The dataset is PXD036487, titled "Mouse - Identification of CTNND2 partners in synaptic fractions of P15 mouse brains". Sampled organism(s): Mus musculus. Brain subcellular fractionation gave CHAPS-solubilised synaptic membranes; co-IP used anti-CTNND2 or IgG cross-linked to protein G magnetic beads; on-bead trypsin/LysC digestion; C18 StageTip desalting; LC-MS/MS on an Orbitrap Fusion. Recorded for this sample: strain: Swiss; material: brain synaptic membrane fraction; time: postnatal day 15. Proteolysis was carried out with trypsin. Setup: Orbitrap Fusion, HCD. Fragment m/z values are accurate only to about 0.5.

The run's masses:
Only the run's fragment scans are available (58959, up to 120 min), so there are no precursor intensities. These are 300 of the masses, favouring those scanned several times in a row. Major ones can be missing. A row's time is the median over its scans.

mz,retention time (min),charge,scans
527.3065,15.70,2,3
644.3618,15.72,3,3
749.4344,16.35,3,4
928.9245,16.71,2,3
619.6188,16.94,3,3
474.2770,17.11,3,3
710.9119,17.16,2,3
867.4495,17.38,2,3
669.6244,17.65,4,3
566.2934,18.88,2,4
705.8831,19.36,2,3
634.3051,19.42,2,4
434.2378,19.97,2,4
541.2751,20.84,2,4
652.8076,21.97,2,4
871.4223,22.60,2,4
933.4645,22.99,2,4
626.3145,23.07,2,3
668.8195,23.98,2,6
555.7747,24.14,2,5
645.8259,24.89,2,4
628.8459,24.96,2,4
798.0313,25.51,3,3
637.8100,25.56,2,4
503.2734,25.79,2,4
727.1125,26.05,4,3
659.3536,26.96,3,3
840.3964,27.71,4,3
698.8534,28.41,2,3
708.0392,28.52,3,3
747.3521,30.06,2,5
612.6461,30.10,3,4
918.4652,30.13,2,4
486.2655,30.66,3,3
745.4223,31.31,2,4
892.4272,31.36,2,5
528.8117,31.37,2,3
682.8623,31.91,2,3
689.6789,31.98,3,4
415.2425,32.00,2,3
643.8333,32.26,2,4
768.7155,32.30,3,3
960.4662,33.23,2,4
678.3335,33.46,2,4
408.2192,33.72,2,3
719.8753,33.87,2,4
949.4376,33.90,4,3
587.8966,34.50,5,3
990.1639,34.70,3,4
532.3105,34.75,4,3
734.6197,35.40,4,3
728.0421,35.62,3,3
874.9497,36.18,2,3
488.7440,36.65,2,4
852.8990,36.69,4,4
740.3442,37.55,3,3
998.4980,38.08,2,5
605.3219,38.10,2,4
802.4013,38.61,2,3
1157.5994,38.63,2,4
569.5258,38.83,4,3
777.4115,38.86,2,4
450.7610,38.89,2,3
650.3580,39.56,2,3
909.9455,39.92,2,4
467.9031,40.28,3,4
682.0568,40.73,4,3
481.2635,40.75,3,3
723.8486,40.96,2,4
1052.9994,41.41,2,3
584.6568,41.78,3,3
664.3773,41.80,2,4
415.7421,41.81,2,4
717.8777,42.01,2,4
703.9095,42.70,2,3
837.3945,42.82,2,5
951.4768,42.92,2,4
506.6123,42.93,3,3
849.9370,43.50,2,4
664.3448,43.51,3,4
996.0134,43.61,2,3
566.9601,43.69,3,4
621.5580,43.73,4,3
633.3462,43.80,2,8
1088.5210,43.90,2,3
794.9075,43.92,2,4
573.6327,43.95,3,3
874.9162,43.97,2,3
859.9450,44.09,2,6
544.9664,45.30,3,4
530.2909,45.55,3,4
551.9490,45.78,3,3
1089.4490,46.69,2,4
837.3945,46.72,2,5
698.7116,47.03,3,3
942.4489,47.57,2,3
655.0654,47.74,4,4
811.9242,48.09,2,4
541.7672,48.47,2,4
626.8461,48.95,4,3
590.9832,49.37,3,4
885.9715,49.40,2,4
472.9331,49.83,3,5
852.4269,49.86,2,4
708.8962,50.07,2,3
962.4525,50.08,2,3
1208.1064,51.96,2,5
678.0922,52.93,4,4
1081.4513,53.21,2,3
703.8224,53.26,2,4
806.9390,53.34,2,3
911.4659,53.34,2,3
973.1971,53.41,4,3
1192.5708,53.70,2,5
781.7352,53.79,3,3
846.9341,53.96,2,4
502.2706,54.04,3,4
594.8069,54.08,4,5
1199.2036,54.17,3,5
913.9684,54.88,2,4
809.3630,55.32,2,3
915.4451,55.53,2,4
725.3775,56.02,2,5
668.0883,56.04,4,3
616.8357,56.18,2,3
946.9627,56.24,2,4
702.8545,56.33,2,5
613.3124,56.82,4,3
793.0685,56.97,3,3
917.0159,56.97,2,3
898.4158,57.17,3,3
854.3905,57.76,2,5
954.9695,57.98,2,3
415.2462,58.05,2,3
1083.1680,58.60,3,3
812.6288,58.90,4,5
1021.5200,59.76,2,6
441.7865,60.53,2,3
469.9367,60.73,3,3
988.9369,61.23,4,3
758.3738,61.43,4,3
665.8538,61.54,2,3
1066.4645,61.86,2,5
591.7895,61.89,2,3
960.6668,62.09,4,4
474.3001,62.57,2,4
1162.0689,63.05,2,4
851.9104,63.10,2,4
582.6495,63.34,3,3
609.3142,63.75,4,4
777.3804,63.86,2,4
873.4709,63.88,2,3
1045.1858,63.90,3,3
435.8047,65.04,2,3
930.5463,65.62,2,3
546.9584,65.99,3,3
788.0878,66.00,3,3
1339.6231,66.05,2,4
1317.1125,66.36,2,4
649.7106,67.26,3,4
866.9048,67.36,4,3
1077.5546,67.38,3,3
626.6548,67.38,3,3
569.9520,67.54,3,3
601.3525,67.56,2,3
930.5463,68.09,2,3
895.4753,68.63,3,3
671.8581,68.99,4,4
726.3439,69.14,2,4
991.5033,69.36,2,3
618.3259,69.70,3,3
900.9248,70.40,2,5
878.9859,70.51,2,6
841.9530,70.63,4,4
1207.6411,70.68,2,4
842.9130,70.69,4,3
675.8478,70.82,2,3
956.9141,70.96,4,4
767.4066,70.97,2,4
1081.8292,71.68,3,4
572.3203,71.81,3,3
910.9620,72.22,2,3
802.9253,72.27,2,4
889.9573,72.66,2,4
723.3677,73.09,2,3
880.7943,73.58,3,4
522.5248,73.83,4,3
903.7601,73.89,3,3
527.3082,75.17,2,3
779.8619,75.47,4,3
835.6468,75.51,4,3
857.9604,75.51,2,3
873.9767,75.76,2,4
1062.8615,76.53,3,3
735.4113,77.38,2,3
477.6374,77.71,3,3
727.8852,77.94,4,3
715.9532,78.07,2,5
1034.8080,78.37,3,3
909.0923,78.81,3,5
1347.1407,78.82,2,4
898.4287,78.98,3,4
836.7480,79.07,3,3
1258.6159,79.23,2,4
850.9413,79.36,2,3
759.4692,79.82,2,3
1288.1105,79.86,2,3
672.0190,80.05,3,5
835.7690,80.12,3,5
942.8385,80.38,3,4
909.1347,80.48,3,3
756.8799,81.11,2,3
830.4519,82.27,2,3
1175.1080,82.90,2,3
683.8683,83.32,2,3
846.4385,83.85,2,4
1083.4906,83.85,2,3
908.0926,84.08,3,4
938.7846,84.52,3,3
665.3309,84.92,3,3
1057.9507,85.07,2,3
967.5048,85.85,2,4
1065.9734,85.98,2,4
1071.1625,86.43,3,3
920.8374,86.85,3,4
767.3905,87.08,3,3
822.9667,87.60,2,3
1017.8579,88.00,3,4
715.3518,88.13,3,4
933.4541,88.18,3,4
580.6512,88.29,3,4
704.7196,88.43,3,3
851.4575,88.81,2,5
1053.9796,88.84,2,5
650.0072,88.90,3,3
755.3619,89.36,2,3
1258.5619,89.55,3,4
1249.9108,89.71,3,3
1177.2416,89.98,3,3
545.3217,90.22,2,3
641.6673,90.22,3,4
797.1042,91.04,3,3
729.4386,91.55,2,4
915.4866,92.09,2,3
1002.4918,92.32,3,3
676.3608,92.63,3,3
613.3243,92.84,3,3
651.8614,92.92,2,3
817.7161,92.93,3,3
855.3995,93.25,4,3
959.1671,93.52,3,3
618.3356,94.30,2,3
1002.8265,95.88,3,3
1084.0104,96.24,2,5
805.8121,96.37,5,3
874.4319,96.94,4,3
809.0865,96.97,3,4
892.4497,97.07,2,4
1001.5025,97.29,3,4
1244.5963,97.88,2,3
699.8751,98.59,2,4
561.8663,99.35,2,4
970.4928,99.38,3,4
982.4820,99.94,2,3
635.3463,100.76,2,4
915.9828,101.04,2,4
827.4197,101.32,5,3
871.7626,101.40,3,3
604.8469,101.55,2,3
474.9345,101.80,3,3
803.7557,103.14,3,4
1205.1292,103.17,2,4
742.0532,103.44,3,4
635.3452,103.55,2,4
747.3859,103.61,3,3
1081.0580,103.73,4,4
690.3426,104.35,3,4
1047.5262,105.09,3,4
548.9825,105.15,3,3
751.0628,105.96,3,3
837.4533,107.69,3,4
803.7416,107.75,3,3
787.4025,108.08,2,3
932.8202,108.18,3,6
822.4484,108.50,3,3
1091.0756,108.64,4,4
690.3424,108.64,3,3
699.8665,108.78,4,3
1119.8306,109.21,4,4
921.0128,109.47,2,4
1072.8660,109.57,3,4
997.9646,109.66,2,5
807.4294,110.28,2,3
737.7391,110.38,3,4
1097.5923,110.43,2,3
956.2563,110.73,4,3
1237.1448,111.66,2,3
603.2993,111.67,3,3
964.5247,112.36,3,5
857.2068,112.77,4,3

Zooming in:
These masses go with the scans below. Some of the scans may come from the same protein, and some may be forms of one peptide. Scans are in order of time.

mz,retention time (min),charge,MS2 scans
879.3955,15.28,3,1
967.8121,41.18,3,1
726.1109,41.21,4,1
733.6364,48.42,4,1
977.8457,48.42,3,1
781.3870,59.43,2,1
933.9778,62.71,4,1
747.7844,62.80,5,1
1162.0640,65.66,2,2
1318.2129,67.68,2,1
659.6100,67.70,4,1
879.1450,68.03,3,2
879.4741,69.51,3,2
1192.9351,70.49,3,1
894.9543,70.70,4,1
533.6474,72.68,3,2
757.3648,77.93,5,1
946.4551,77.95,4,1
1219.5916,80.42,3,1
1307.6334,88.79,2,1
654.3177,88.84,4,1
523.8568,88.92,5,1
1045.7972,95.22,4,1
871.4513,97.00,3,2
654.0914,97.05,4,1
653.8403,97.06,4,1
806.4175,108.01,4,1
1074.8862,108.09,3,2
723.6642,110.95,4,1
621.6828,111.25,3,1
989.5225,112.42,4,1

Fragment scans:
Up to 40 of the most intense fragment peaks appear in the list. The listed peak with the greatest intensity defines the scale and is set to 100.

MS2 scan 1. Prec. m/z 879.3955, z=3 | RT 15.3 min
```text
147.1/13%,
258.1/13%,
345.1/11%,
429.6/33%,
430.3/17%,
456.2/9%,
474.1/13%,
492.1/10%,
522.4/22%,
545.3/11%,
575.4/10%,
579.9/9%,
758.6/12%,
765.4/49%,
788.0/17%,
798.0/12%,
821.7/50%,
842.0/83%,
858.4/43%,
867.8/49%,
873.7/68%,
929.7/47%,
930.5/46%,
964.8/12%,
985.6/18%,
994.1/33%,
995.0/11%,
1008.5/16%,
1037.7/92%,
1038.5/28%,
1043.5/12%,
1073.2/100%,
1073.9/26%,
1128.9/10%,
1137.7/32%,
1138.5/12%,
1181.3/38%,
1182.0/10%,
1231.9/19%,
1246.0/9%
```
Leading candidate: SSTSEASQGEERGGDDGGAPADKNSVK
Confidence in the match: almost certain
Marked peaks:
- y1, 147.1
- b3-18, 258.1
- b4-18, 345.1
- y8^2, 429.6
- b5-18, 474.1
- b5, 492.1
- y11^2, 522.4
- b6-18, 545.3
- y5, 575.4
- y12^2, 579.9
- y24^3, 788.0
- y25^3, 821.7
- y8, 858.4
- prec-18^3, 873.7
- b21-18^2, 964.8
- y20^2, 994.1
- y21^2, 1037.7
- y11, 1043.5
- y22^2, 1073.2
- y23^2, 1137.7
- y24^2, 1181.3
- y25^2, 1231.9
- b26^2, 1246.0

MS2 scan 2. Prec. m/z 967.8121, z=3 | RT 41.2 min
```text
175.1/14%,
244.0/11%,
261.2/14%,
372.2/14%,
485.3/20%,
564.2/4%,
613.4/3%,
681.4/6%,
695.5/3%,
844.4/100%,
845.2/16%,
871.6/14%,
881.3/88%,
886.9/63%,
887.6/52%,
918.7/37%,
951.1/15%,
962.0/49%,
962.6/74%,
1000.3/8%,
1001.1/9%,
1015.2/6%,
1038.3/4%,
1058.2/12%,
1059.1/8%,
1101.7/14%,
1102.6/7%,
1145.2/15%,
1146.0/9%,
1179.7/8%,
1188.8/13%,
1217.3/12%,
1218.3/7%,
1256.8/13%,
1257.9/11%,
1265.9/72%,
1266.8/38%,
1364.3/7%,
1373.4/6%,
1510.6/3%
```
Leading candidate: AGDQPGSSSSQASPGLLSFSAPSGSRPGRR
Confidence in the match: highly likely
Marked peaks:
- y1, 175.1
- b3, 244.0
- b4, 372.2
- y4, 485.3
- y11^2, 564.2
- b7, 613.4
- y13^2, 681.4
- y26^3, 844.4
- y17^2, 871.6
- y27^3, 886.9
- prec-18^3, 962.0
- y21^2, 1058.2
- y22^2, 1101.7
- y23^2, 1145.2
- y24-18^2, 1179.7
- y24^2, 1188.8
- y25^2, 1217.3
- y26-18^2 or y12-18, 1256.8
- y26^2, 1265.9
- b29^2, 1364.3

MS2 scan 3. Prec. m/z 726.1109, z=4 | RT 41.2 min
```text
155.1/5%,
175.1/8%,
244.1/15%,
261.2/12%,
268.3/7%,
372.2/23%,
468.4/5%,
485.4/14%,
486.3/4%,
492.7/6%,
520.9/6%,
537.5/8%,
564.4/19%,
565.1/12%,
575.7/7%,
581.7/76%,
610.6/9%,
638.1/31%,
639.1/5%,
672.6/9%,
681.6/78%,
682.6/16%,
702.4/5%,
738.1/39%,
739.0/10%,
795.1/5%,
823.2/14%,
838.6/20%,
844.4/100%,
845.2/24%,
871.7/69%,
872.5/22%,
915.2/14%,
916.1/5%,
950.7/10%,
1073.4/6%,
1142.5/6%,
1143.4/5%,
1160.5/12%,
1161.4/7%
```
Same neutral mass as scan 2, in a different charge state and at about the same time. Recurring here: that scan's b3, b4, y1, y11^2, y13^2, y17^2 and y26^3.
Leading candidate: AGDQPGSSSSQASPGLLSFSAPSGSRPGRR
Confidence in the match: highly likely
Marked peaks:
- y1, 175.1
- b3, 244.1
- b4, 372.2
- y4-17, 468.4
- y4 or y9^2, 485.4
- y10^2, 520.9
- y11^2, 564.4
- y17^3, 581.7
- y18^3, 610.6
- y12^2, 638.1
- y13^2, 681.6
- y14^2, 738.1
- y16^2, 823.2
- y26^3, 844.4
- y17^2, 871.7
- y8, 872.5
- y18^2, 915.2
- y19^2, 950.7
- b12, 1073.4
- b13-18, 1142.5
- b13, 1160.5
- b13 isotope, 1161.4

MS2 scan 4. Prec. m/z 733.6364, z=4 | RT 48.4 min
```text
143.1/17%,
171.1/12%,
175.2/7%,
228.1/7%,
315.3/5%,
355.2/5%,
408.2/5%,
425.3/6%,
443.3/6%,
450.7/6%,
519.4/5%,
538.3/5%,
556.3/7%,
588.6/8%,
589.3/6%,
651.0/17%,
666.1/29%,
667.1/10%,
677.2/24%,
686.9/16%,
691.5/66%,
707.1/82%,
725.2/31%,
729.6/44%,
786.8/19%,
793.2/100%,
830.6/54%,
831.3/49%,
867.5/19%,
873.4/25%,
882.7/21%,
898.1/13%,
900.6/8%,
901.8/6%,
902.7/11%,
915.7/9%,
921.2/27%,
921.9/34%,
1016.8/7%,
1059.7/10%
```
Leading candidate: GLGSQLEEPEKPHAQPPVHLQSLFHR
Confidence in the match: almost certain
Marked peaks:
- a2, 143.1
- b2, 171.1
- y1, 175.2
- b3, 228.1
- b4, 315.3
- b5-18, 425.3
- b5, 443.3
- y7^2, 450.7
- y8^2, 519.4
- b6-18, 538.3
- b6, 556.3
- y11^2, 666.1
- y18^3, 707.1
- y20^3 or b15-17^2, 793.2
- y21^3, 830.6
- y22^3 or y15-18^2, 873.4
- y15^2, 882.7
- y7, 900.6
- y24^3, 921.2
- b19^2, 1016.8
- y18^2, 1059.7

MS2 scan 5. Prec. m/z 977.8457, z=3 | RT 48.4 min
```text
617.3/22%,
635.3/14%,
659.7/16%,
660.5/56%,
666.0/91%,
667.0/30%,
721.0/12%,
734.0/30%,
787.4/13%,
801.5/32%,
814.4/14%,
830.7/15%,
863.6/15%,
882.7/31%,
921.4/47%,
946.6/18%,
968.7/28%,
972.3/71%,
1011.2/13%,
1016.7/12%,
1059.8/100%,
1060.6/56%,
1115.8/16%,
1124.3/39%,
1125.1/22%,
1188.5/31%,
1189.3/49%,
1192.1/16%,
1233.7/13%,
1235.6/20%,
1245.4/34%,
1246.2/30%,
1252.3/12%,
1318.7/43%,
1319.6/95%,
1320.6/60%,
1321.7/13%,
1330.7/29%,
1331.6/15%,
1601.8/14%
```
Same neutral mass as scan 4, in a different charge state and at about the same time. Recurring here: scan 4's b19^2, y11^2, y15^2, y18^2, y21^3 and y24^3.
Leading candidate: GLGSQLEEPEKPHAQPPVHLQSLFHR
Confidence in the match: highly likely
Marked peaks:
- y10^2, 617.3
- y11^2, 666.0
- y6, 787.4
- b15^2, 801.5
- b8, 814.4
- y21^3, 830.7
- y15^2, 882.7
- y24^3, 921.4
- y16^2, 946.6
- y17^2, 1011.2
- b19^2, 1016.7
- y18^2, 1059.8
- y19^2, 1124.3
- y20^2, 1188.5
- y10, 1233.7
- y21^2, 1245.4
- y11, 1330.7
- y11 isotope, 1331.6
- b15, 1601.8

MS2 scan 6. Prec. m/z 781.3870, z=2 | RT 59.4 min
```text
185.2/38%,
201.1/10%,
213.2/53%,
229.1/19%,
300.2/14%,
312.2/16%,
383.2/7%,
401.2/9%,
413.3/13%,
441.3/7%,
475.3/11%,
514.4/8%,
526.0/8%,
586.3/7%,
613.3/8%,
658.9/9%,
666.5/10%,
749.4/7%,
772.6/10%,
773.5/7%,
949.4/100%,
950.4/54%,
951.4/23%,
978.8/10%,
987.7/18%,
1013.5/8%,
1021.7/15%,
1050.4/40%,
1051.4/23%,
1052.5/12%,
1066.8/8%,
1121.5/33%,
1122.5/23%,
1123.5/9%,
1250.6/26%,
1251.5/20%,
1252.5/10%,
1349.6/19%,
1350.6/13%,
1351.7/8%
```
Leading candidate: LVVEATPCETGWTR
Confidence in the match: highly likely
Marked peaks:
- a2, 185.2
- b2, 213.2
- b3, 312.2
- a4, 413.3
- b4, 441.3
- y8^2, 475.3
- y9^2, 526.0
- b6, 613.3
- y12-18^2, 666.5
- y6, 749.4
- prec-18^2, 772.6
- y8, 949.4
- y8 isotope, 950.4
- y9, 1050.4
- y9 isotope, 1051.4
- y10, 1121.5
- y10 isotope, 1122.5
- y11, 1250.6
- y11 isotope, 1251.5
- y12, 1349.6
- y12 isotope, 1350.6

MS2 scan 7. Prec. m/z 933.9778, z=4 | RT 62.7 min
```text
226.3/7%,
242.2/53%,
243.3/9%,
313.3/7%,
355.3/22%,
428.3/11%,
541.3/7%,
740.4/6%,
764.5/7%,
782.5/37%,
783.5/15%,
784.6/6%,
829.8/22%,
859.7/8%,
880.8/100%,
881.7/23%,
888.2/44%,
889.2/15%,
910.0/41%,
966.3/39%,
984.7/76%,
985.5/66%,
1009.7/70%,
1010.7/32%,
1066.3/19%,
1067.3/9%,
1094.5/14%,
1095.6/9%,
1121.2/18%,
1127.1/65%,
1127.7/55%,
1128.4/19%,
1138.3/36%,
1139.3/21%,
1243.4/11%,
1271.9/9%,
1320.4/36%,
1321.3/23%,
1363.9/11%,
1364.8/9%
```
Leading candidate: IQIPDSQPQSPGPLGSLSGVGSSGGLSNRNEDNALKR
Confidence in the match: highly likely
Marked peaks:
- b2, 242.2
- b3, 355.3
- y22^3, 740.4
- b7-18, 764.5
- b7, 782.5
- b7 isotope, 783.5
- y16^2, 859.7
- y27^3, 880.8
- y17^2, 888.2
- y19^2, 966.3
- y30^3, 984.7
- y20^2, 1009.7
- y21^2, 1066.3
- b10, 1094.5
- y34^3, 1127.1
- y23^2, 1138.3
- y25^2, 1243.4
- y26^2, 1271.9
- y27^2, 1320.4
- y28^2, 1363.9

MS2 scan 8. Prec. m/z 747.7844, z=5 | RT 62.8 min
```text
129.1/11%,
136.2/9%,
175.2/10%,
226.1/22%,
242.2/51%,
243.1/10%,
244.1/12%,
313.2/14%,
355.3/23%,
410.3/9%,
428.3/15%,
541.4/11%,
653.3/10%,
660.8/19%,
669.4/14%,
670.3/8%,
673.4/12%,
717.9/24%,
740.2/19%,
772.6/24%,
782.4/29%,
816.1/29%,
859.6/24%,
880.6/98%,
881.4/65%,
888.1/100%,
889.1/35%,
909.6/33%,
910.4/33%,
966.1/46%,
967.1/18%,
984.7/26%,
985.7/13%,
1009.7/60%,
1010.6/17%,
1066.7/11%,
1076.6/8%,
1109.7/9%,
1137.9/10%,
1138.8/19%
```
Leading candidate: IQIPDSQPQSPGPLGSLSGVGSSGGLSNRNEDNALKR picked at isotope +2
Confidence in the match: highly likely
Marked peaks:
- y1, 175.2
- b2, 242.2
- y4^2, 244.1
- b3, 355.3
- y20^3 or b13^2, 673.4
- y22^3, 740.2
- y14^2, 772.6
- b7, 782.4
- y15^2, 816.1
- y16^2, 859.6
- y27^3, 880.6
- y17^2, 888.1
- y28^3, 909.6
- y19^2, 966.1
- y30^3, 984.7
- y20^2, 1009.7
- b10-18, 1076.6
- y22^2, 1109.7
- y23^2, 1137.9

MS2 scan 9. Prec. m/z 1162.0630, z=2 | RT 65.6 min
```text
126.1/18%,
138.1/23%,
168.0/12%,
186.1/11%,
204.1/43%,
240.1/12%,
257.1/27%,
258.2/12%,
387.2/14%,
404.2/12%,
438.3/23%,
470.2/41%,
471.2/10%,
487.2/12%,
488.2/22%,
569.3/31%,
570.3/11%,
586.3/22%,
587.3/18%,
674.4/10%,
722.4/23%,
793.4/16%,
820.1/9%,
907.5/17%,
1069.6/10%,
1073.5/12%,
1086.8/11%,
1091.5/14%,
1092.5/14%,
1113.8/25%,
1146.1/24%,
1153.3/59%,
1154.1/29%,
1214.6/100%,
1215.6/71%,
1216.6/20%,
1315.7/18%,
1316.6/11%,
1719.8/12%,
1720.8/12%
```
Leading candidate: QQFTVSSDDTPPLNAGNIYQK
Confidence in the match: highly likely
Marked peaks:
- b2-17, 240.1
- b2, 257.1
- b3-17, 387.2
- b3, 404.2
- y3, 438.3
- b4-18, 487.2
- b4-17, 488.2
- b5-18, 586.3
- b6-17, 674.4
- y6, 722.4
- y7, 793.4
- y8, 907.5
- b10-18, 1091.5
- b10-17, 1092.5
- prec-18^2, 1153.3
- y11, 1214.6
- y11 isotope, 1215.6
- y12, 1315.7
- y12 isotope, 1316.6
- y16, 1719.8
- y16 isotope, 1720.8

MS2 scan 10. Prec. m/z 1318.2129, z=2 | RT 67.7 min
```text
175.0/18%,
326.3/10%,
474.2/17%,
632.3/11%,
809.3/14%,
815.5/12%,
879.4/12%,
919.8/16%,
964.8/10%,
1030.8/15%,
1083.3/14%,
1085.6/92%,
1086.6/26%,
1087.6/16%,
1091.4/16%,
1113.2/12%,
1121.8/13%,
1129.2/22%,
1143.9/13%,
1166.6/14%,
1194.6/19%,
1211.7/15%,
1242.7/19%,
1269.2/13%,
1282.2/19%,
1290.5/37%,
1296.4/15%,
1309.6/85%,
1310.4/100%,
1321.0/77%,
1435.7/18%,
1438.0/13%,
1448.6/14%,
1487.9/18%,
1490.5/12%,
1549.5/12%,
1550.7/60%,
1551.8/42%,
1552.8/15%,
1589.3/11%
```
Leading candidate: LLVQPIREATGQEDISGQLINGAGR
Confidence in the match: highly likely
Marked peaks:
- y1, 175.0
- b3, 326.3
- y5, 474.2
- y11, 1085.6
- y11 isotope, 1086.6
- y21^2, 1091.4
- b10, 1121.8
- b13, 1435.7
- b14, 1550.7
- b14 isotope, 1551.8

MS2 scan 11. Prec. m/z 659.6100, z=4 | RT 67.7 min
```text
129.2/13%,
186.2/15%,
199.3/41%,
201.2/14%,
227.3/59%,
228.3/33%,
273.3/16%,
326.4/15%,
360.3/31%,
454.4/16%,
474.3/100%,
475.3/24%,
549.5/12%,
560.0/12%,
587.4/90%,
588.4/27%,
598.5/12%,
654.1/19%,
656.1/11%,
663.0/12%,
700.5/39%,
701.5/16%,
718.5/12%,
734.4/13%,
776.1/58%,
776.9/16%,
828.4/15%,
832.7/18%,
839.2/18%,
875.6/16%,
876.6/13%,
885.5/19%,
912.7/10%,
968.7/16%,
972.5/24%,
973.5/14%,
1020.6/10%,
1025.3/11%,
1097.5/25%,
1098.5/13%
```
Leading candidate: LLVQPIREATGQEDISGQLINGAGR
Confidence in the match: almost certain
Marked peaks:
- a2, 199.3
- b2, 227.3
- b3, 326.4
- y4, 360.3
- b4, 454.4
- y5, 474.3
- y5 isotope, 475.3
- y6, 587.4
- y6 isotope, 588.4
- b12^2, 654.1
- y7, 700.5
- y7 isotope, 701.5
- b13^2, 718.5
- b14^2, 776.1
- y8, 828.4
- b15^2, 832.7
- y9, 885.5
- b18^2, 968.7
- y10, 972.5
- y10 isotope, 973.5
- b9, 1020.6
- b19^2, 1025.3

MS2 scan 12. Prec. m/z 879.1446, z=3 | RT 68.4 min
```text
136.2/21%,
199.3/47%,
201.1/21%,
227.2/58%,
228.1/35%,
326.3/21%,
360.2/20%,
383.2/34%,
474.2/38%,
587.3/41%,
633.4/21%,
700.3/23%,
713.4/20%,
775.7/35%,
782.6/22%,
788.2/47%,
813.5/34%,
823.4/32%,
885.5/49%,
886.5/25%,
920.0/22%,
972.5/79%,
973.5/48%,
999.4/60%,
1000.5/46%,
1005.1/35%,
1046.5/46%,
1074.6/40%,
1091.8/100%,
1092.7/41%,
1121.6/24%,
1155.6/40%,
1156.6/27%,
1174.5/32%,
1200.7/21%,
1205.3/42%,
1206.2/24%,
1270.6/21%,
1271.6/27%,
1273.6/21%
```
The same neutral mass as scan 10, at another charge. Shared peaks include that scan's b3, b10, y5 and y21^2.
Leading candidate: LLVQPIREATGQEDISGQLINGAGR
Confidence in the match: almost certain
Marked peaks:
- a2, 199.3
- b2, 227.2
- b3, 326.3
- y4, 360.2
- y5, 474.2
- y6, 587.3
- y7, 700.3
- b14^2, 775.7
- y9, 885.5
- y9 isotope, 886.5
- y10, 972.5
- y10 isotope, 973.5
- y21^2, 1091.8
- b10, 1121.6
- y22^2, 1155.6
- y12, 1200.7
- y23^2, 1205.3

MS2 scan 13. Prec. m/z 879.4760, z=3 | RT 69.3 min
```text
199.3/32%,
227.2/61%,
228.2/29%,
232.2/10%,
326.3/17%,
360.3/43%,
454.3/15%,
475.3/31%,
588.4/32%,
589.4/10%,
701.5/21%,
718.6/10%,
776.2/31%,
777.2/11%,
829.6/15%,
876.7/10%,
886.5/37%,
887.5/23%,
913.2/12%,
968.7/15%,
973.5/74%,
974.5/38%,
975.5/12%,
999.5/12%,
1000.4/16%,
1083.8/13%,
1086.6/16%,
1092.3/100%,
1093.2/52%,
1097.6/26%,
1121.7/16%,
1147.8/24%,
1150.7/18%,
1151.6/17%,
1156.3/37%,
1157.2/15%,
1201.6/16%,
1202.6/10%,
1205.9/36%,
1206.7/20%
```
Relative to scan 12, the neutral mass is about 0.99 Da heavier. Recurring here: that scan's b2, b3, b10, b14^2, y4 and y21^2.
Leading candidate: LLVQPIREATGQEDISGQLIN(deam)GAGR
Confidence in the match: almost certain
Marked peaks:
- a2, 199.3
- b2, 227.2
- y2, 232.2
- b3, 326.3
- y4, 360.3
- b4, 454.3
- y5, 475.3
- y6, 588.4
- y6 isotope, 589.4
- y7, 701.5
- b13^2, 718.6
- b14^2, 776.2
- y8, 829.6
- y9, 886.5
- y9 isotope, 887.5
- b18^2, 968.7
- y10, 973.5
- y10 isotope, 974.5
- y11, 1086.6
- y21^2, 1092.3
- b10, 1121.7
- y22^2, 1156.3
- y12, 1201.6
- y12 isotope, 1202.6
- y23^2, 1205.9

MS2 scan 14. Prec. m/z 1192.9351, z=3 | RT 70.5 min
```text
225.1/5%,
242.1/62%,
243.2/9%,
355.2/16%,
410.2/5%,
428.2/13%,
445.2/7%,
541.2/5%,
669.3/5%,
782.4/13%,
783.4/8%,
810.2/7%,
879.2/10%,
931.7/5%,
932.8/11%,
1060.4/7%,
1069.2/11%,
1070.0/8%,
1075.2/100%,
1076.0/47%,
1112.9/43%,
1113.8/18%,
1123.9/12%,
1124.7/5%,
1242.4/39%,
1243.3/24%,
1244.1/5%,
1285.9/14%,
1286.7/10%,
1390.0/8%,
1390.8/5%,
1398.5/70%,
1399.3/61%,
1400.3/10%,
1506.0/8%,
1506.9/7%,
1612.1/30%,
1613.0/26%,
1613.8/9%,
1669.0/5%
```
Against scan 7, the neutral mass is about 156.10 Da lighter. Shared peaks include scan 7's b2, b3 and b7. Shifted by that mass, divided by the ion's charge: scan 7's y17^2 to 810.2 (y16^2 here), y20^2 to 931.7 (y19^2 here), y23^2 to 1060.4 (y22^2 here), y27^2 to 1242.4 (y26^2 here), y28^2 to 1285.9 (y27^2 here).
Leading candidate: IQIPDSQPQSPGPLGSLSGVGSSGGLSNRNEDNALK
Confidence in the match: highly likely
Marked peaks:
- b2-17, 225.1
- b2, 242.1
- b3, 355.2
- y4-17, 428.2
- y4, 445.2
- b7, 782.4
- b7 isotope, 783.4
- y16^2, 810.2
- b8 or y18-18^2, 879.2
- y19^2, 931.7
- y29^3, 932.8
- y22^2, 1060.4
- y33-18^3 or y33-17^3, 1069.2
- y33^3, 1075.2
- y34^3, 1112.9
- b24^2, 1123.9
- y26^2, 1242.4
- y27^2, 1285.9
- y29^2, 1398.5
- y31^2, 1506.0
- y33^2, 1612.1

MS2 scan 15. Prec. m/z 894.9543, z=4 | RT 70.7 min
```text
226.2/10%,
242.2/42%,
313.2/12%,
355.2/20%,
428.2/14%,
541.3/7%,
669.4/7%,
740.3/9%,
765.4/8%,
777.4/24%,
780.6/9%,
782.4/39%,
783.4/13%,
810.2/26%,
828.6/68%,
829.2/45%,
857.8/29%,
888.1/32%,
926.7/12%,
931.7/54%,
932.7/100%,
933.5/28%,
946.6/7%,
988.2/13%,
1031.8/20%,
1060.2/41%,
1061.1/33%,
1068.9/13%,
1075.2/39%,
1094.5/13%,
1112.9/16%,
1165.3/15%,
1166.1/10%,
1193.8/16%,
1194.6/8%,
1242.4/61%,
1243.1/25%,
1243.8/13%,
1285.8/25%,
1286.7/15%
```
Same neutral mass as scan 14, at another charge and at about the same time. The peaks in common include that scan's y16^2, y19^2, y22^2, y26^2, y27^2, y29^3, y33^3 and y34^3.
Leading candidate: IQIPDSQPQSPGPLGSLSGVGSSGGLSNRNEDNALK
Confidence in the match: highly likely
Marked peaks:
- b2, 242.2
- y3-18, 313.2
- b3, 355.2
- y4-17, 428.2
- b7-17, 765.4
- y24^3, 777.4
- b7, 782.4
- b7 isotope, 783.4
- y16^2, 810.2
- y26^3, 828.6
- y27^3, 857.8
- y18^2, 888.1
- y19^2, 931.7
- y29^3, 932.7
- y20^2, 988.2
- y21^2, 1031.8
- y22^2, 1060.2
- y33^3, 1075.2
- b10, 1094.5
- y34^3, 1112.9
- y24^2, 1165.3
- y25^2, 1193.8
- y26^2, 1242.4
- b27-18^2, 1243.8
- y27^2, 1285.8

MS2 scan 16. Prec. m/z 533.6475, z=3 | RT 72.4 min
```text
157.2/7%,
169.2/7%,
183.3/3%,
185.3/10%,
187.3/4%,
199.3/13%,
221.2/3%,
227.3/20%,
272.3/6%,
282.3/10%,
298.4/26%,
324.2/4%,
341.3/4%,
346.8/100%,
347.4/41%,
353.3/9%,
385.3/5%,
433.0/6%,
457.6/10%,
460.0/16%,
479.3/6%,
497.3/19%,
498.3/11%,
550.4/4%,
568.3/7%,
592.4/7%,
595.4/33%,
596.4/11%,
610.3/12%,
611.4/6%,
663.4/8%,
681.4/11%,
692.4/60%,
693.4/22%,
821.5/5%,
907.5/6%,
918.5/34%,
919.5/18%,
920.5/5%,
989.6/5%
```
Leading candidate: LAGSPALAPEPPLIPR
Confidence in the match: almost certain
Marked peaks:
- b2, 185.3
- y2, 272.3
- y5^2, 298.4
- b8^2, 341.3
- y6^2, 346.8
- y3, 385.3
- y8^2, 460.0
- b6-18, 479.3
- b6, 497.3
- y4, 498.3
- b7-18, 592.4
- y5, 595.4
- y5 isotope, 596.4
- b7, 610.3
- b8-18, 663.4
- b8, 681.4
- y6, 692.4
- y6 isotope, 693.4
- y7, 821.5
- b10, 907.5
- y8, 918.5
- y8 isotope, 919.5
- y9, 989.6

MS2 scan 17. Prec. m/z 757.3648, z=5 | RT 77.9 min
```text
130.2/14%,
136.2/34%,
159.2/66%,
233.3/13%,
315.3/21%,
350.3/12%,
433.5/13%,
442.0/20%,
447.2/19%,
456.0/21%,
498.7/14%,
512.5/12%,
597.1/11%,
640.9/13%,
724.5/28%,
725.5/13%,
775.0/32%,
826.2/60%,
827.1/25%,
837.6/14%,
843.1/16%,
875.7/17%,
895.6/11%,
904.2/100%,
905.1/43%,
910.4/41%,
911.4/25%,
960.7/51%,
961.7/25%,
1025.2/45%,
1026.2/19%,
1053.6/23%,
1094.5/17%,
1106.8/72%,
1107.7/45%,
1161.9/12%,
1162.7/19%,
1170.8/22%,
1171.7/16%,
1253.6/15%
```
Leading candidate: SAHGLSGNWLAYWQYEIGVSQQDAHFHFHQIR
Confidence in the match: almost certain
Marked peaks:
- Imm-Y, 136.2
- b9^2, 456.0
- b10^2, 512.5
- y9^2, 597.1
- y16^3, 640.9
- b8, 724.5
- b8 isotope, 725.5
- y13^2, 826.2
- y6, 837.6
- y20^3, 843.1
- y14^2, 875.7
- y15^2, 904.2
- b9, 910.4
- b9 isotope, 911.4
- y16^2, 960.7
- y17^2, 1025.2
- b11, 1094.5
- y18^2 or y27^3, 1106.8
- y19^2, 1170.8

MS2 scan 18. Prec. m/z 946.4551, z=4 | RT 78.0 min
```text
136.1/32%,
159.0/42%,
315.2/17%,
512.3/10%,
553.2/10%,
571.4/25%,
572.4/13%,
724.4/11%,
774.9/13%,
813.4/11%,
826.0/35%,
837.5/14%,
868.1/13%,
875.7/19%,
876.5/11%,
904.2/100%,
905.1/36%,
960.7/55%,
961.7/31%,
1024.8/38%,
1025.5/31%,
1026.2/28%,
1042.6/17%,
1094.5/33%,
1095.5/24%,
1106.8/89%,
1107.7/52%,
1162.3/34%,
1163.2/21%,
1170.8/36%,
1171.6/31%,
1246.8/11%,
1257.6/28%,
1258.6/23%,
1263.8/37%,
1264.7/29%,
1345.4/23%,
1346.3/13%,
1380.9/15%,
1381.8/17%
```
Same neutral mass as scan 17, in a different charge state and at about the same time. Recurring here: scan 17's b11, y6, y13^2, y14^2, y15^2, y16^2, y17^2 and y19^2.
Leading candidate: SAHGLSGNWLAYWQYEIGVSQQDAHFHFHQIR
Confidence in the match: highly likely
Marked peaks:
- Imm-Y, 136.1
- b10^2, 512.3
- y4 or b6, 553.2
- b8, 724.4
- y13^2, 826.0
- y6, 837.5
- b15^2, 868.1
- y14^2, 875.7
- y15^2, 904.2
- y16^2, 960.7
- y17^2, 1024.8
- b11, 1094.5
- b11 isotope, 1095.5
- y18^2 or y27^3, 1106.8
- y19^2, 1170.8
- b12, 1257.6
- b12 isotope, 1258.6
- y20^2, 1263.8
- y21^2, 1345.4
- y22^2, 1380.9

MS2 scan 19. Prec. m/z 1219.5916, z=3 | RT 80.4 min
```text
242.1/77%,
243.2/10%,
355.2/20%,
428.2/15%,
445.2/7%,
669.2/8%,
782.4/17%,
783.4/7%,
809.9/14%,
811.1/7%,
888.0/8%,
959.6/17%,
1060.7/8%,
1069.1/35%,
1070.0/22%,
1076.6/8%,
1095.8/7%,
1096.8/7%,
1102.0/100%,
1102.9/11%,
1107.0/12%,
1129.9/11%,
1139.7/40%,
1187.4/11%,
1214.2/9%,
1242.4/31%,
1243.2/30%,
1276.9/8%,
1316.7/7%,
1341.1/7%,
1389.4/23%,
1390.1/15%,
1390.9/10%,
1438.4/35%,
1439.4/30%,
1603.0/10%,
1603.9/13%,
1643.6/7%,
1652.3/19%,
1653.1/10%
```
Compared with scan 15, the neutral mass is about 79.96 Da heavier. Recurring here: that scan's b2, b3, b7, y16^2, y18^2 and y26^2. Shifted by that mass, divided by the ion's charge: that scan's y33^3 to 1102.0, y34^3 to 1139.7.
Leading candidate: IQIPDSQPQS(ph)PGPLGSLSGVGSSGGLSNRNEDNALK
Confidence in the match: more likely than not
Competing matches: IQIPDSQPQSPGPLGS(ph)LSGVGSSGGLSNRNEDNALK - less likely; IQIPDSQPQSPGPLGSLS(ph)GVGSSGGLSNRNEDNALK - less likely
The site of the modification is ambiguous.
Marked peaks under the best match:
- b2, 242.1
- b3, 355.2
- y4-17, 428.2
- y4, 445.2
- b7, 782.4
- b7 isotope, 783.4
- y16^2, 809.9
- y18^2, 888.0
- y8, 959.6
- y33-98^3 or y32^3, 1069.1
- b10-98, 1076.6
- y33^3, 1102.0
- y34^3, 1139.7
- prec-98^3, 1187.4
- y26^2, 1242.4
- y27-98^2, 1276.9
- y27-18^2, 1316.7
- y28^2, 1390.1
- y29^2, 1438.4
- y33-98^2 or y32^2, 1603.0

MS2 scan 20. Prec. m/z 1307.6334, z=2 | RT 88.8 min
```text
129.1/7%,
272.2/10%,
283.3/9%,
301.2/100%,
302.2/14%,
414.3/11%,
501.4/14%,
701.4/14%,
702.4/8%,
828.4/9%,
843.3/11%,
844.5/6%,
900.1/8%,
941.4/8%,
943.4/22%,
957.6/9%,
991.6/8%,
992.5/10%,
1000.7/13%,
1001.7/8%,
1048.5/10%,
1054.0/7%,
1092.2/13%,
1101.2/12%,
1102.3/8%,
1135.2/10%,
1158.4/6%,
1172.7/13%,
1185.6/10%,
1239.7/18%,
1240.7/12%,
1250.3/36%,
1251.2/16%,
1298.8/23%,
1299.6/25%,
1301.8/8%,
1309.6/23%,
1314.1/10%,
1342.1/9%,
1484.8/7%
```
Leading candidate: DRPGTGEDDLEQATEALDSISLPGK
Confidence in the match: almost certain
Marked peaks:
- y1-18, 129.1
- b2, 272.2
- y3-18, 283.3
- y3, 301.2
- y4, 414.3
- y5, 501.4
- y7, 701.4
- y7 isotope, 702.4
- b8, 828.4
- b16^2, 843.3
- b17^2, 900.1
- b9, 943.4
- b18^2, 957.6
- y10, 1000.7
- y10 isotope, 1001.7
- b21^2, 1101.2
- b11, 1185.6
- y24^2, 1250.3
- prec-18^2, 1298.8
- y13, 1301.8

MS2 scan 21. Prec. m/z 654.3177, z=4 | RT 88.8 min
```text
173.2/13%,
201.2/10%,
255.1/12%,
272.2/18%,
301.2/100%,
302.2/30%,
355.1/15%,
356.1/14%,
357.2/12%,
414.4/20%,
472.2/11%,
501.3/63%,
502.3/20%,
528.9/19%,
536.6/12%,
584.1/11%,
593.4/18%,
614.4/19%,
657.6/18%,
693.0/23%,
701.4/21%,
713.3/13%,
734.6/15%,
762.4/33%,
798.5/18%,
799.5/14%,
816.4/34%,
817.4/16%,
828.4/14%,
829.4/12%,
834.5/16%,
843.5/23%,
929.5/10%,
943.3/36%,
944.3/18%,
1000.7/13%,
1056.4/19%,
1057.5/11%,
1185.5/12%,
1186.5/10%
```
Same neutral mass as scan 20, at another charge and at about the same time. Recurring here: that scan's b8, b9, b11, b16^2, y3, y4, y5 and y7.
Leading candidate: DRPGTGEDDLEQATEALDSISLPGK
Confidence in the match: almost certain
Marked peaks:
- b2-17, 255.1
- b2, 272.2
- y3, 301.2
- y4, 414.4
- b9^2, 472.2
- y5, 501.3
- y5 isotope, 502.3
- b10^2, 528.9
- b11^2, 593.4
- y6, 614.4
- b12^2, 657.6
- b13^2, 693.0
- y7, 701.4
- b7, 713.3
- y8, 816.4
- y8 isotope, 817.4
- b8, 828.4
- b16-18^2, 834.5
- b16^2, 843.5
- y9, 929.5
- b9, 943.3
- b9 isotope, 944.3
- y10 or b19^2, 1000.7
- b10, 1056.4
- b11, 1185.5
- b11 isotope, 1186.5

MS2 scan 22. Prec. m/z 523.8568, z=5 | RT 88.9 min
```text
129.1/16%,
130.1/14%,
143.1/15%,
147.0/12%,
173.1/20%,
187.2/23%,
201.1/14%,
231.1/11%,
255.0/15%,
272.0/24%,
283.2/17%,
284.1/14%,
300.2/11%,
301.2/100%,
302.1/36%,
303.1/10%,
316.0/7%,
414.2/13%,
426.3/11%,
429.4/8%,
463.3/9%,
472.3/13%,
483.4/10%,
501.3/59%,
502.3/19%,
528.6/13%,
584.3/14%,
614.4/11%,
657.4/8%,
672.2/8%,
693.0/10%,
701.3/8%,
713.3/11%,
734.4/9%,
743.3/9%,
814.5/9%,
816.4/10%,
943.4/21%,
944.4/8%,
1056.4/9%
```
Leading candidate: DRPGTGEDDLEQATEALDSISLPGK picked at isotope +1
Confidence in the match: almost certain
Marked peaks:
- y1-18, 129.1
- y1, 147.0
- y2-17, 187.2
- b2-17, 255.0
- b2, 272.0
- y3-18, 283.2
- y3, 301.2
- y4, 414.2
- b4, 426.3
- b9^2, 472.3
- y5-18, 483.4
- y5, 501.3
- y5 isotope, 502.3
- b6, 584.3
- y6, 614.4
- b12^2, 657.4
- b13^2, 693.0
- y7, 701.3
- b7, 713.3
- b14-18^2, 734.4
- b14^2, 743.3
- y8, 816.4
- b9, 943.4
- b9 isotope, 944.4
- b10, 1056.4

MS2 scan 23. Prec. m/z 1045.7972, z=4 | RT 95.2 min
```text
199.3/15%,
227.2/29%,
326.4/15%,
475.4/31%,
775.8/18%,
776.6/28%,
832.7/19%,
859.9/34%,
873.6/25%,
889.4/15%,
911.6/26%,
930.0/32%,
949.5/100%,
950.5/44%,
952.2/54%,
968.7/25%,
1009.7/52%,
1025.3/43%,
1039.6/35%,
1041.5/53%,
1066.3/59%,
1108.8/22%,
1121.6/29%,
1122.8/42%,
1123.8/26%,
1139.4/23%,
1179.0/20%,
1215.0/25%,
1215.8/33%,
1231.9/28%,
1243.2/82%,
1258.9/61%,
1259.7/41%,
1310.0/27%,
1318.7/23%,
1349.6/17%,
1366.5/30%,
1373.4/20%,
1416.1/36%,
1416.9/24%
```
Leading candidate: LLVQPIREATGQEDISGQLIN(deam)GAGRLVVEATPCETGWTR picked at isotope +1
Confidence in the match: highly likely
Marked peaks:
- a2, 199.3
- b2, 227.2
- b3, 326.4
- b8^2 or y8^2, 475.4
- b14^2, 775.8
- b15^2, 832.7
- b25^3, 873.6
- b26^3, 911.6
- y8, 949.5
- y8 isotope, 950.5
- y18^2, 952.2
- b18^2, 968.7
- y19^2, 1009.7
- b19^2, 1025.3
- y20^2, 1066.3
- y10 or b10, 1121.6
- y21^2, 1122.8
- b21^2, 1139.4
- b24^2, 1231.9
- y24^2, 1258.9
- b25^2, 1310.0
- y37^3, 1318.7
- y12, 1349.6
- b26^2, 1366.5
- b27^2, 1416.1

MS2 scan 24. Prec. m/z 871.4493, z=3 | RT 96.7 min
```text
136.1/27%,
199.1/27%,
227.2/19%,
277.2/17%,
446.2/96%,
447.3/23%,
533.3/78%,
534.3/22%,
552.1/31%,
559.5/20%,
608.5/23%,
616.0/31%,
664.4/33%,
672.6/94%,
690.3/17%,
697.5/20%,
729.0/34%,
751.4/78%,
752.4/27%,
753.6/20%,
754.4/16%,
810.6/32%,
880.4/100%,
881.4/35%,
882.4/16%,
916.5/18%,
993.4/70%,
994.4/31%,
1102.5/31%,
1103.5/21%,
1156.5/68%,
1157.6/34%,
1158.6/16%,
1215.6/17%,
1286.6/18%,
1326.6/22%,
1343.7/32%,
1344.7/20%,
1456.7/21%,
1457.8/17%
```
Leading candidate: IIPNHELVGELAGLYLESMSPSSR
Confidence in the match: almost certain
Marked peaks:
- Imm-Y, 136.1
- a2, 199.1
- b2, 227.2
- y4, 446.2
- y4 isotope, 447.3
- y5, 533.3
- y5 isotope, 534.3
- b10^2, 552.1
- b11^2, 608.5
- y6, 664.4
- b13^2, 672.6
- y13-18^2, 690.3
- b14^2, 729.0
- y7, 751.4
- y7 isotope, 752.4
- b15^2, 810.6
- y8, 880.4
- y8 isotope, 881.4
- b8, 916.5
- y9, 993.4
- y9 isotope, 994.4
- b10, 1102.5
- b10 isotope, 1103.5
- y10, 1156.5
- y10 isotope, 1157.6
- b11, 1215.6
- b12, 1286.6
- y12, 1326.6
- b13, 1343.7
- b13 isotope, 1344.7
- b14, 1456.7
- b14 isotope, 1457.8

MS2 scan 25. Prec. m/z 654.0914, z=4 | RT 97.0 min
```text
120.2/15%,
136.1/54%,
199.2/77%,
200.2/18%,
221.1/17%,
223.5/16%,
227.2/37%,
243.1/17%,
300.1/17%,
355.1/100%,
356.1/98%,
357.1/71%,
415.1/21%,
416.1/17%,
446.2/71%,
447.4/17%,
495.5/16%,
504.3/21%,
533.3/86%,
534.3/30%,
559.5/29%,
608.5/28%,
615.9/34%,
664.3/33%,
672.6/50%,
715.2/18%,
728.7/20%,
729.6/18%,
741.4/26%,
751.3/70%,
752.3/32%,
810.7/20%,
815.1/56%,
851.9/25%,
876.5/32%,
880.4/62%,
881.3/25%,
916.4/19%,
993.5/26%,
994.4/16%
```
Leading candidate: IIPNHELVGELAGLYLESMSPSSR picked at isotope +1
Confidence in the match: highly likely
Marked peaks:
- Imm-Y, 136.1
- a2, 199.2
- b2, 227.2
- y4, 446.2
- y4 isotope, 447.4
- y5, 533.3
- y5 isotope, 534.3
- b11^2, 608.5
- y6, 664.3
- b13^2, 672.6
- y7, 751.3
- y7 isotope, 752.3
- b15^2, 810.7
- y8, 880.4
- y8 isotope, 881.3
- b8, 916.4
- y9, 993.5
- y9 isotope, 994.4

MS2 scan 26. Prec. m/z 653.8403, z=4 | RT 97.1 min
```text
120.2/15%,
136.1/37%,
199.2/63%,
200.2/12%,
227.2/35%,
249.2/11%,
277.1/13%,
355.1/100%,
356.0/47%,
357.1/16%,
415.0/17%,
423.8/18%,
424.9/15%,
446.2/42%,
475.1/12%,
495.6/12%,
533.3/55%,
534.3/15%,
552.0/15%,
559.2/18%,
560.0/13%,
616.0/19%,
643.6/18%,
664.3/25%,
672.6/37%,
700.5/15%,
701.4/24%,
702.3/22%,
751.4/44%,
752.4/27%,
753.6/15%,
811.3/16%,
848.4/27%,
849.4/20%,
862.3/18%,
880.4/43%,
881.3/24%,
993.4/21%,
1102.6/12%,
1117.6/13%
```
The same neutral mass as scan 24, at another charge and at about the same time. Shared peaks include scan 24's b10^2, b13^2, y4, y5, y6, y7, y8 and y9.
Leading candidate: IIPNHELVGELAGLYLESMSPSSR
Confidence in the match: highly likely
Marked peaks:
- Imm-Y, 136.1
- a2, 199.2
- b2, 227.2
- y4, 446.2
- y5, 533.3
- y5 isotope, 534.3
- b10^2, 552.0
- y6, 664.3
- b13^2, 672.6
- y7, 751.4
- y7 isotope, 752.4
- y8, 880.4
- y8 isotope, 881.3
- y9, 993.4
- b10, 1102.6

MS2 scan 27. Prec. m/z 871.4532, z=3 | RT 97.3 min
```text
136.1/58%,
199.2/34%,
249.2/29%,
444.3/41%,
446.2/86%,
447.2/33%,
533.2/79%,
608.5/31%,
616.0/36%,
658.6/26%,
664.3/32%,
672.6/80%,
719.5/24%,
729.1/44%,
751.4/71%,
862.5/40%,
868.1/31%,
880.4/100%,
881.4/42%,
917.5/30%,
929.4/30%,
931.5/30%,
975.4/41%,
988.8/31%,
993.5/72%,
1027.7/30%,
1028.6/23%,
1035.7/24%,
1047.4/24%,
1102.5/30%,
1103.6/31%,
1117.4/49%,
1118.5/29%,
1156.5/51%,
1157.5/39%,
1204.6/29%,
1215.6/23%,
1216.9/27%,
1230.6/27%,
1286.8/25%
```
The same neutral mass as scan 26, at another charge and at about the same time. Recurring here: scan 26's b10, b13^2, y4, y5, y6, y7, y8 and y9.
Leading candidate: IIPNHELVGELAGLYLESMSPSSR
Confidence in the match: highly likely
Marked peaks:
- Imm-Y, 136.1
- a2, 199.2
- y4, 446.2
- y4 isotope, 447.2
- y5, 533.2
- b11^2, 608.5
- y6, 664.3
- b13^2, 672.6
- b14^2, 729.1
- y7, 751.4
- y8, 880.4
- y8 isotope, 881.4
- b17^2, 931.5
- b18^2, 975.4
- y9, 993.5
- b10, 1102.5
- y10, 1156.5
- y10 isotope, 1157.5
- b11, 1215.6
- b12, 1286.8

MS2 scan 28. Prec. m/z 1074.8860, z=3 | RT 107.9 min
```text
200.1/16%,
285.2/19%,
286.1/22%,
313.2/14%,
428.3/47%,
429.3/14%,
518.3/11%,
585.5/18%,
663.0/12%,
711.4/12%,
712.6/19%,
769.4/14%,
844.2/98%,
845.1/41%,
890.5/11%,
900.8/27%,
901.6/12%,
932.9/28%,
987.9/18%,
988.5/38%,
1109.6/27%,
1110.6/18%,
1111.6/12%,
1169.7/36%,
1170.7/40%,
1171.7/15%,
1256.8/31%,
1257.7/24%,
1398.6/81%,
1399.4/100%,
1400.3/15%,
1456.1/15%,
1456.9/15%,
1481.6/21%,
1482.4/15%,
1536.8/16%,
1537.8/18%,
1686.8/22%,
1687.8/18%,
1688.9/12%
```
Leading candidate: AAGLDPGEGEEGKIVLPEGFSPIQALEELEK
Confidence in the match: highly likely
Marked peaks:
- b3, 200.1
- a4, 285.2
- b4, 313.2
- b5, 428.3
- b5 isotope, 429.3
- y4, 518.3
- y10^2, 585.5
- b14^2, 663.0
- b8, 711.4
- b15^2, 712.6
- y15^2, 844.2
- y16^2, 900.8
- y10, 1169.7
- y23^2 or y11, 1256.8
- y26^2, 1398.6
- y27^2, 1456.1
- b16, 1536.8
- b16 isotope, 1537.8
- y15, 1686.8
- y15 isotope, 1687.8

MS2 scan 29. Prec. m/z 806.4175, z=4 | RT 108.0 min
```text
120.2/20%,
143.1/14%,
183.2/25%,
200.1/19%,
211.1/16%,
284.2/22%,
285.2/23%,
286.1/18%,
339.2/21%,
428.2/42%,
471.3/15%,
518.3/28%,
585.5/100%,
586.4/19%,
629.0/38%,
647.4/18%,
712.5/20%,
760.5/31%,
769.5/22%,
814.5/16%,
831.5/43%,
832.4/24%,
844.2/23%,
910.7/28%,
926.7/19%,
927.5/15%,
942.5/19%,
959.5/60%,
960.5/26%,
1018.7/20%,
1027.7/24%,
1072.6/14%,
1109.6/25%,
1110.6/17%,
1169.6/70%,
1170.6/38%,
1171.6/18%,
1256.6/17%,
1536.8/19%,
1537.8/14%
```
Same neutral mass as scan 28, at another charge and at about the same time. The peaks in common include that scan's b3, b5, b15^2, b16, y4, y10, y10^2 and y15^2.
Leading candidate: AAGLDPGEGEEGKIVLPEGFSPIQALEELEK
Confidence in the match: highly likely
Marked peaks:
- Imm-F, 120.2
- b2, 143.1
- b3, 200.1
- a4, 285.2
- b5, 428.2
- y4, 518.3
- y10^2, 585.5
- y11^2, 629.0
- y5, 647.4
- b15^2, 712.5
- y6, 760.5
- y7, 831.5
- y7 isotope, 832.4
- y15^2, 844.2
- b19^2, 910.7
- y8-17, 942.5
- y8, 959.5
- y8 isotope, 960.5
- b21-18^2, 1018.7
- b21^2, 1027.7
- y9, 1072.6
- y10, 1169.6
- y10 isotope, 1170.6
- y11, 1256.6
- b16, 1536.8
- b16 isotope, 1537.8

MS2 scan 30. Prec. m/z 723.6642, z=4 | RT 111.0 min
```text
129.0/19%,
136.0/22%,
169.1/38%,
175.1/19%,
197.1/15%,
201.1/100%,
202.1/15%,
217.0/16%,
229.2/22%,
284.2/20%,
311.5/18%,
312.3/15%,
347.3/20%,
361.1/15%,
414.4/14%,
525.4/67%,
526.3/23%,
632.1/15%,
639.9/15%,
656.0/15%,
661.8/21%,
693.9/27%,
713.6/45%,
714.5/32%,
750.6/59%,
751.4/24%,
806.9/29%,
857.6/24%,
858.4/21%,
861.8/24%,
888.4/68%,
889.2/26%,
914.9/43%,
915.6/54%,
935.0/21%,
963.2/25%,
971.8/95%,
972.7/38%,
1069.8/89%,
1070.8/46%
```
Leading candidate: DIPVSLQPVLDTLLQLSGPKSPMVSKK picked at isotope +1
Confidence in the match: highly likely
Marked peaks:
- y1-18, 129.0
- a2, 201.1
- b2, 229.2
- b12^2, 639.9
- y13^2, 693.9
- y20^3, 713.6
- y14^2, 750.6
- y15^2, 806.9
- y16^2, 857.6
- y25^3, 888.4
- y17^2, 914.9
- y18^2, 971.8
- y20^2, 1069.8

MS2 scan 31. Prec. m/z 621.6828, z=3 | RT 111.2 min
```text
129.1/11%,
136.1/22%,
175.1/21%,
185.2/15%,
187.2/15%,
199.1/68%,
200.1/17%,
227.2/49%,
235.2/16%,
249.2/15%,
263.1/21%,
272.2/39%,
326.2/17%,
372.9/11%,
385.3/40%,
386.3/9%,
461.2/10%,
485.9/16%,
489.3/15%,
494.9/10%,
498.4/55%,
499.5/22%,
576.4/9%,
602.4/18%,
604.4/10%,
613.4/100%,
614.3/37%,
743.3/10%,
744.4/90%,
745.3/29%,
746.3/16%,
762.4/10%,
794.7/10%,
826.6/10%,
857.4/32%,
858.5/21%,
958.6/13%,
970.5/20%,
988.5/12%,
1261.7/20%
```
Leading candidate: IIVYLSDTTLMDILPR
Confidence in the match: almost certain
Marked peaks:
- Imm-Y, 136.1
- y1, 175.1
- a2, 199.1
- b2, 227.2
- y2, 272.2
- b3, 326.2
- y6^2, 372.9
- y3, 385.3
- y3 isotope, 386.3
- b4, 489.3
- b9-18^2, 494.9
- y4, 498.4
- y4 isotope, 499.5
- b5, 602.4
- y5, 613.4
- y5 isotope, 614.3
- y6, 744.4
- y6 isotope, 745.3
- y7, 857.4
- y7 isotope, 858.5
- y8, 958.6
- y11, 1261.7

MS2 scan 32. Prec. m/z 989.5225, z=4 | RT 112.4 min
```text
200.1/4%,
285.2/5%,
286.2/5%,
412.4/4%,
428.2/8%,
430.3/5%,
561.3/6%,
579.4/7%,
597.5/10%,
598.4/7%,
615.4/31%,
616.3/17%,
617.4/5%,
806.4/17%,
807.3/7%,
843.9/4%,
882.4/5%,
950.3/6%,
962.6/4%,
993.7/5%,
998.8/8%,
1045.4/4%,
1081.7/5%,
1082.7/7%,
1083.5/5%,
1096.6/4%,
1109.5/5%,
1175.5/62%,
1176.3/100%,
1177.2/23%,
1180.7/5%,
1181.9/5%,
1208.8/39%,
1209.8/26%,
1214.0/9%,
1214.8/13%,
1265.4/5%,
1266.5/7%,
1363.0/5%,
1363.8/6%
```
Leading candidate: AAGLDPGEGEEGKIVLPEGFSPIQALEELEKVGNFLAK picked at isotope +3
Confidence in the match: highly likely
Marked peaks:
- a4, 285.2
- b5, 428.2
- b13-18^2, 597.5
- y22^3, 806.4
- y23^3, 843.9
- y17^2, 950.3
- y18^2, 993.7
- y33^3, 1175.5
- y22^2, 1208.8
- y34^3, 1214.0
- y23^2, 1265.4

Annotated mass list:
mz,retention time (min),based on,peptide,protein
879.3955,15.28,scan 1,SSTSEASQGEERGGDDGGAPADKNSVK,Wdr81
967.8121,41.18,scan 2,AGDQPGSSSSQASPGLLSFSAPSGSRPGRR,Wdr81
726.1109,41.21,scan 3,AGDQPGSSSSQASPGLLSFSAPSGSRPGRR,Wdr81
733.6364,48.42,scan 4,GLGSQLEEPEKPHAQPPVHLQSLFHR,Wdr81
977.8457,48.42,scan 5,GLGSQLEEPEKPHAQPPVHLQSLFHR,Wdr81
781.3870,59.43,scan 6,LVVEATPCETGWTR,Wdr81
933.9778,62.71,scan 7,IQIPDSQPQSPGPLGSLSGVGSSGGLSNRNEDNALKR,Wdr81
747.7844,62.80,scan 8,IQIPDSQPQSPGPLGSLSGVGSSGGLSNRNEDNALKR picked at isotope +2,Wdr81
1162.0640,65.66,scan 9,QQFTVSSDDTPPLNAGNIYQK,Wdr81
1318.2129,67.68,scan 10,LLVQPIREATGQEDISGQLINGAGR,Wdr81
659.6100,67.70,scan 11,LLVQPIREATGQEDISGQLINGAGR,Wdr81
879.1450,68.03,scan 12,LLVQPIREATGQEDISGQLINGAGR,Wdr81
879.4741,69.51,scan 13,LLVQPIREATGQEDISGQLIN(deam)GAGR,Wdr81
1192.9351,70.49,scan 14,IQIPDSQPQSPGPLGSLSGVGSSGGLSNRNEDNALK,Wdr81
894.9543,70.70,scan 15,IQIPDSQPQSPGPLGSLSGVGSSGGLSNRNEDNALK,Wdr81
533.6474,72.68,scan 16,LAGSPALAPEPPLIPR,Wdr81
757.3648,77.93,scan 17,SAHGLSGNWLAYWQYEIGVSQQDAHFHFHQIR,Wdr81
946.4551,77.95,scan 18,SAHGLSGNWLAYWQYEIGVSQQDAHFHFHQIR,Wdr81
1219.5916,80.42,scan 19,IQIPDSQPQS(ph)PGPLGSLSGVGSSGGLSNRNEDNALK (uncertain),"Wdr81, if the peptide is right"
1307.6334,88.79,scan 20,DRPGTGEDDLEQATEALDSISLPGK,Wdr81
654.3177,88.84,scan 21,DRPGTGEDDLEQATEALDSISLPGK,Wdr81
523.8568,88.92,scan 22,DRPGTGEDDLEQATEALDSISLPGK picked at isotope +1,Wdr81
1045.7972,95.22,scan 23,LLVQPIREATGQEDISGQLIN(deam)GAGRLVVEATPCETGWTR picked at isotope +1,Wdr81
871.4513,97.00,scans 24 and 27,IIPNHELVGELAGLYLESMSPSSR,Wdr81
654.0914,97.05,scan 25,IIPNHELVGELAGLYLESMSPSSR picked at isotope +1,Wdr81
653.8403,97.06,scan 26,IIPNHELVGELAGLYLESMSPSSR,Wdr81
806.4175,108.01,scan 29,AAGLDPGEGEEGKIVLPEGFSPIQALEELEK,Wdr81
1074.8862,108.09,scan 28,AAGLDPGEGEEGKIVLPEGFSPIQALEELEK,Wdr81
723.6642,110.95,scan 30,DIPVSLQPVLDTLLQLSGPKSPMVSKK picked at isotope +1,Wdr81
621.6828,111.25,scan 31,IIVYLSDTTLMDILPR,Wdr81
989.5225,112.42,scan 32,AAGLDPGEGEEGKIVLPEGFSPIQALEELEKVGNFLAK picked at isotope +3,Wdr81

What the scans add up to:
- Scans 1, 2, 3, 4, 5, 6, 7, 8, 9, 10, 11, 12, 13, 14, 15, 16, 17, 18, 20, 21, 22, 23, 24, 25, 26, 27, 28, 29, 30, 31 and 32: 17 peptides of WD repeat-containing protein 81 (Wdr81, Q5ND34). These scans cover residues 590-699, 702-765, 809-835, 1108-1134, 1256-1276, 1345-1360, 1496-1519, 1561-1597 and 1602-1633 of its 1934 residues. Scan 19 may belong here too.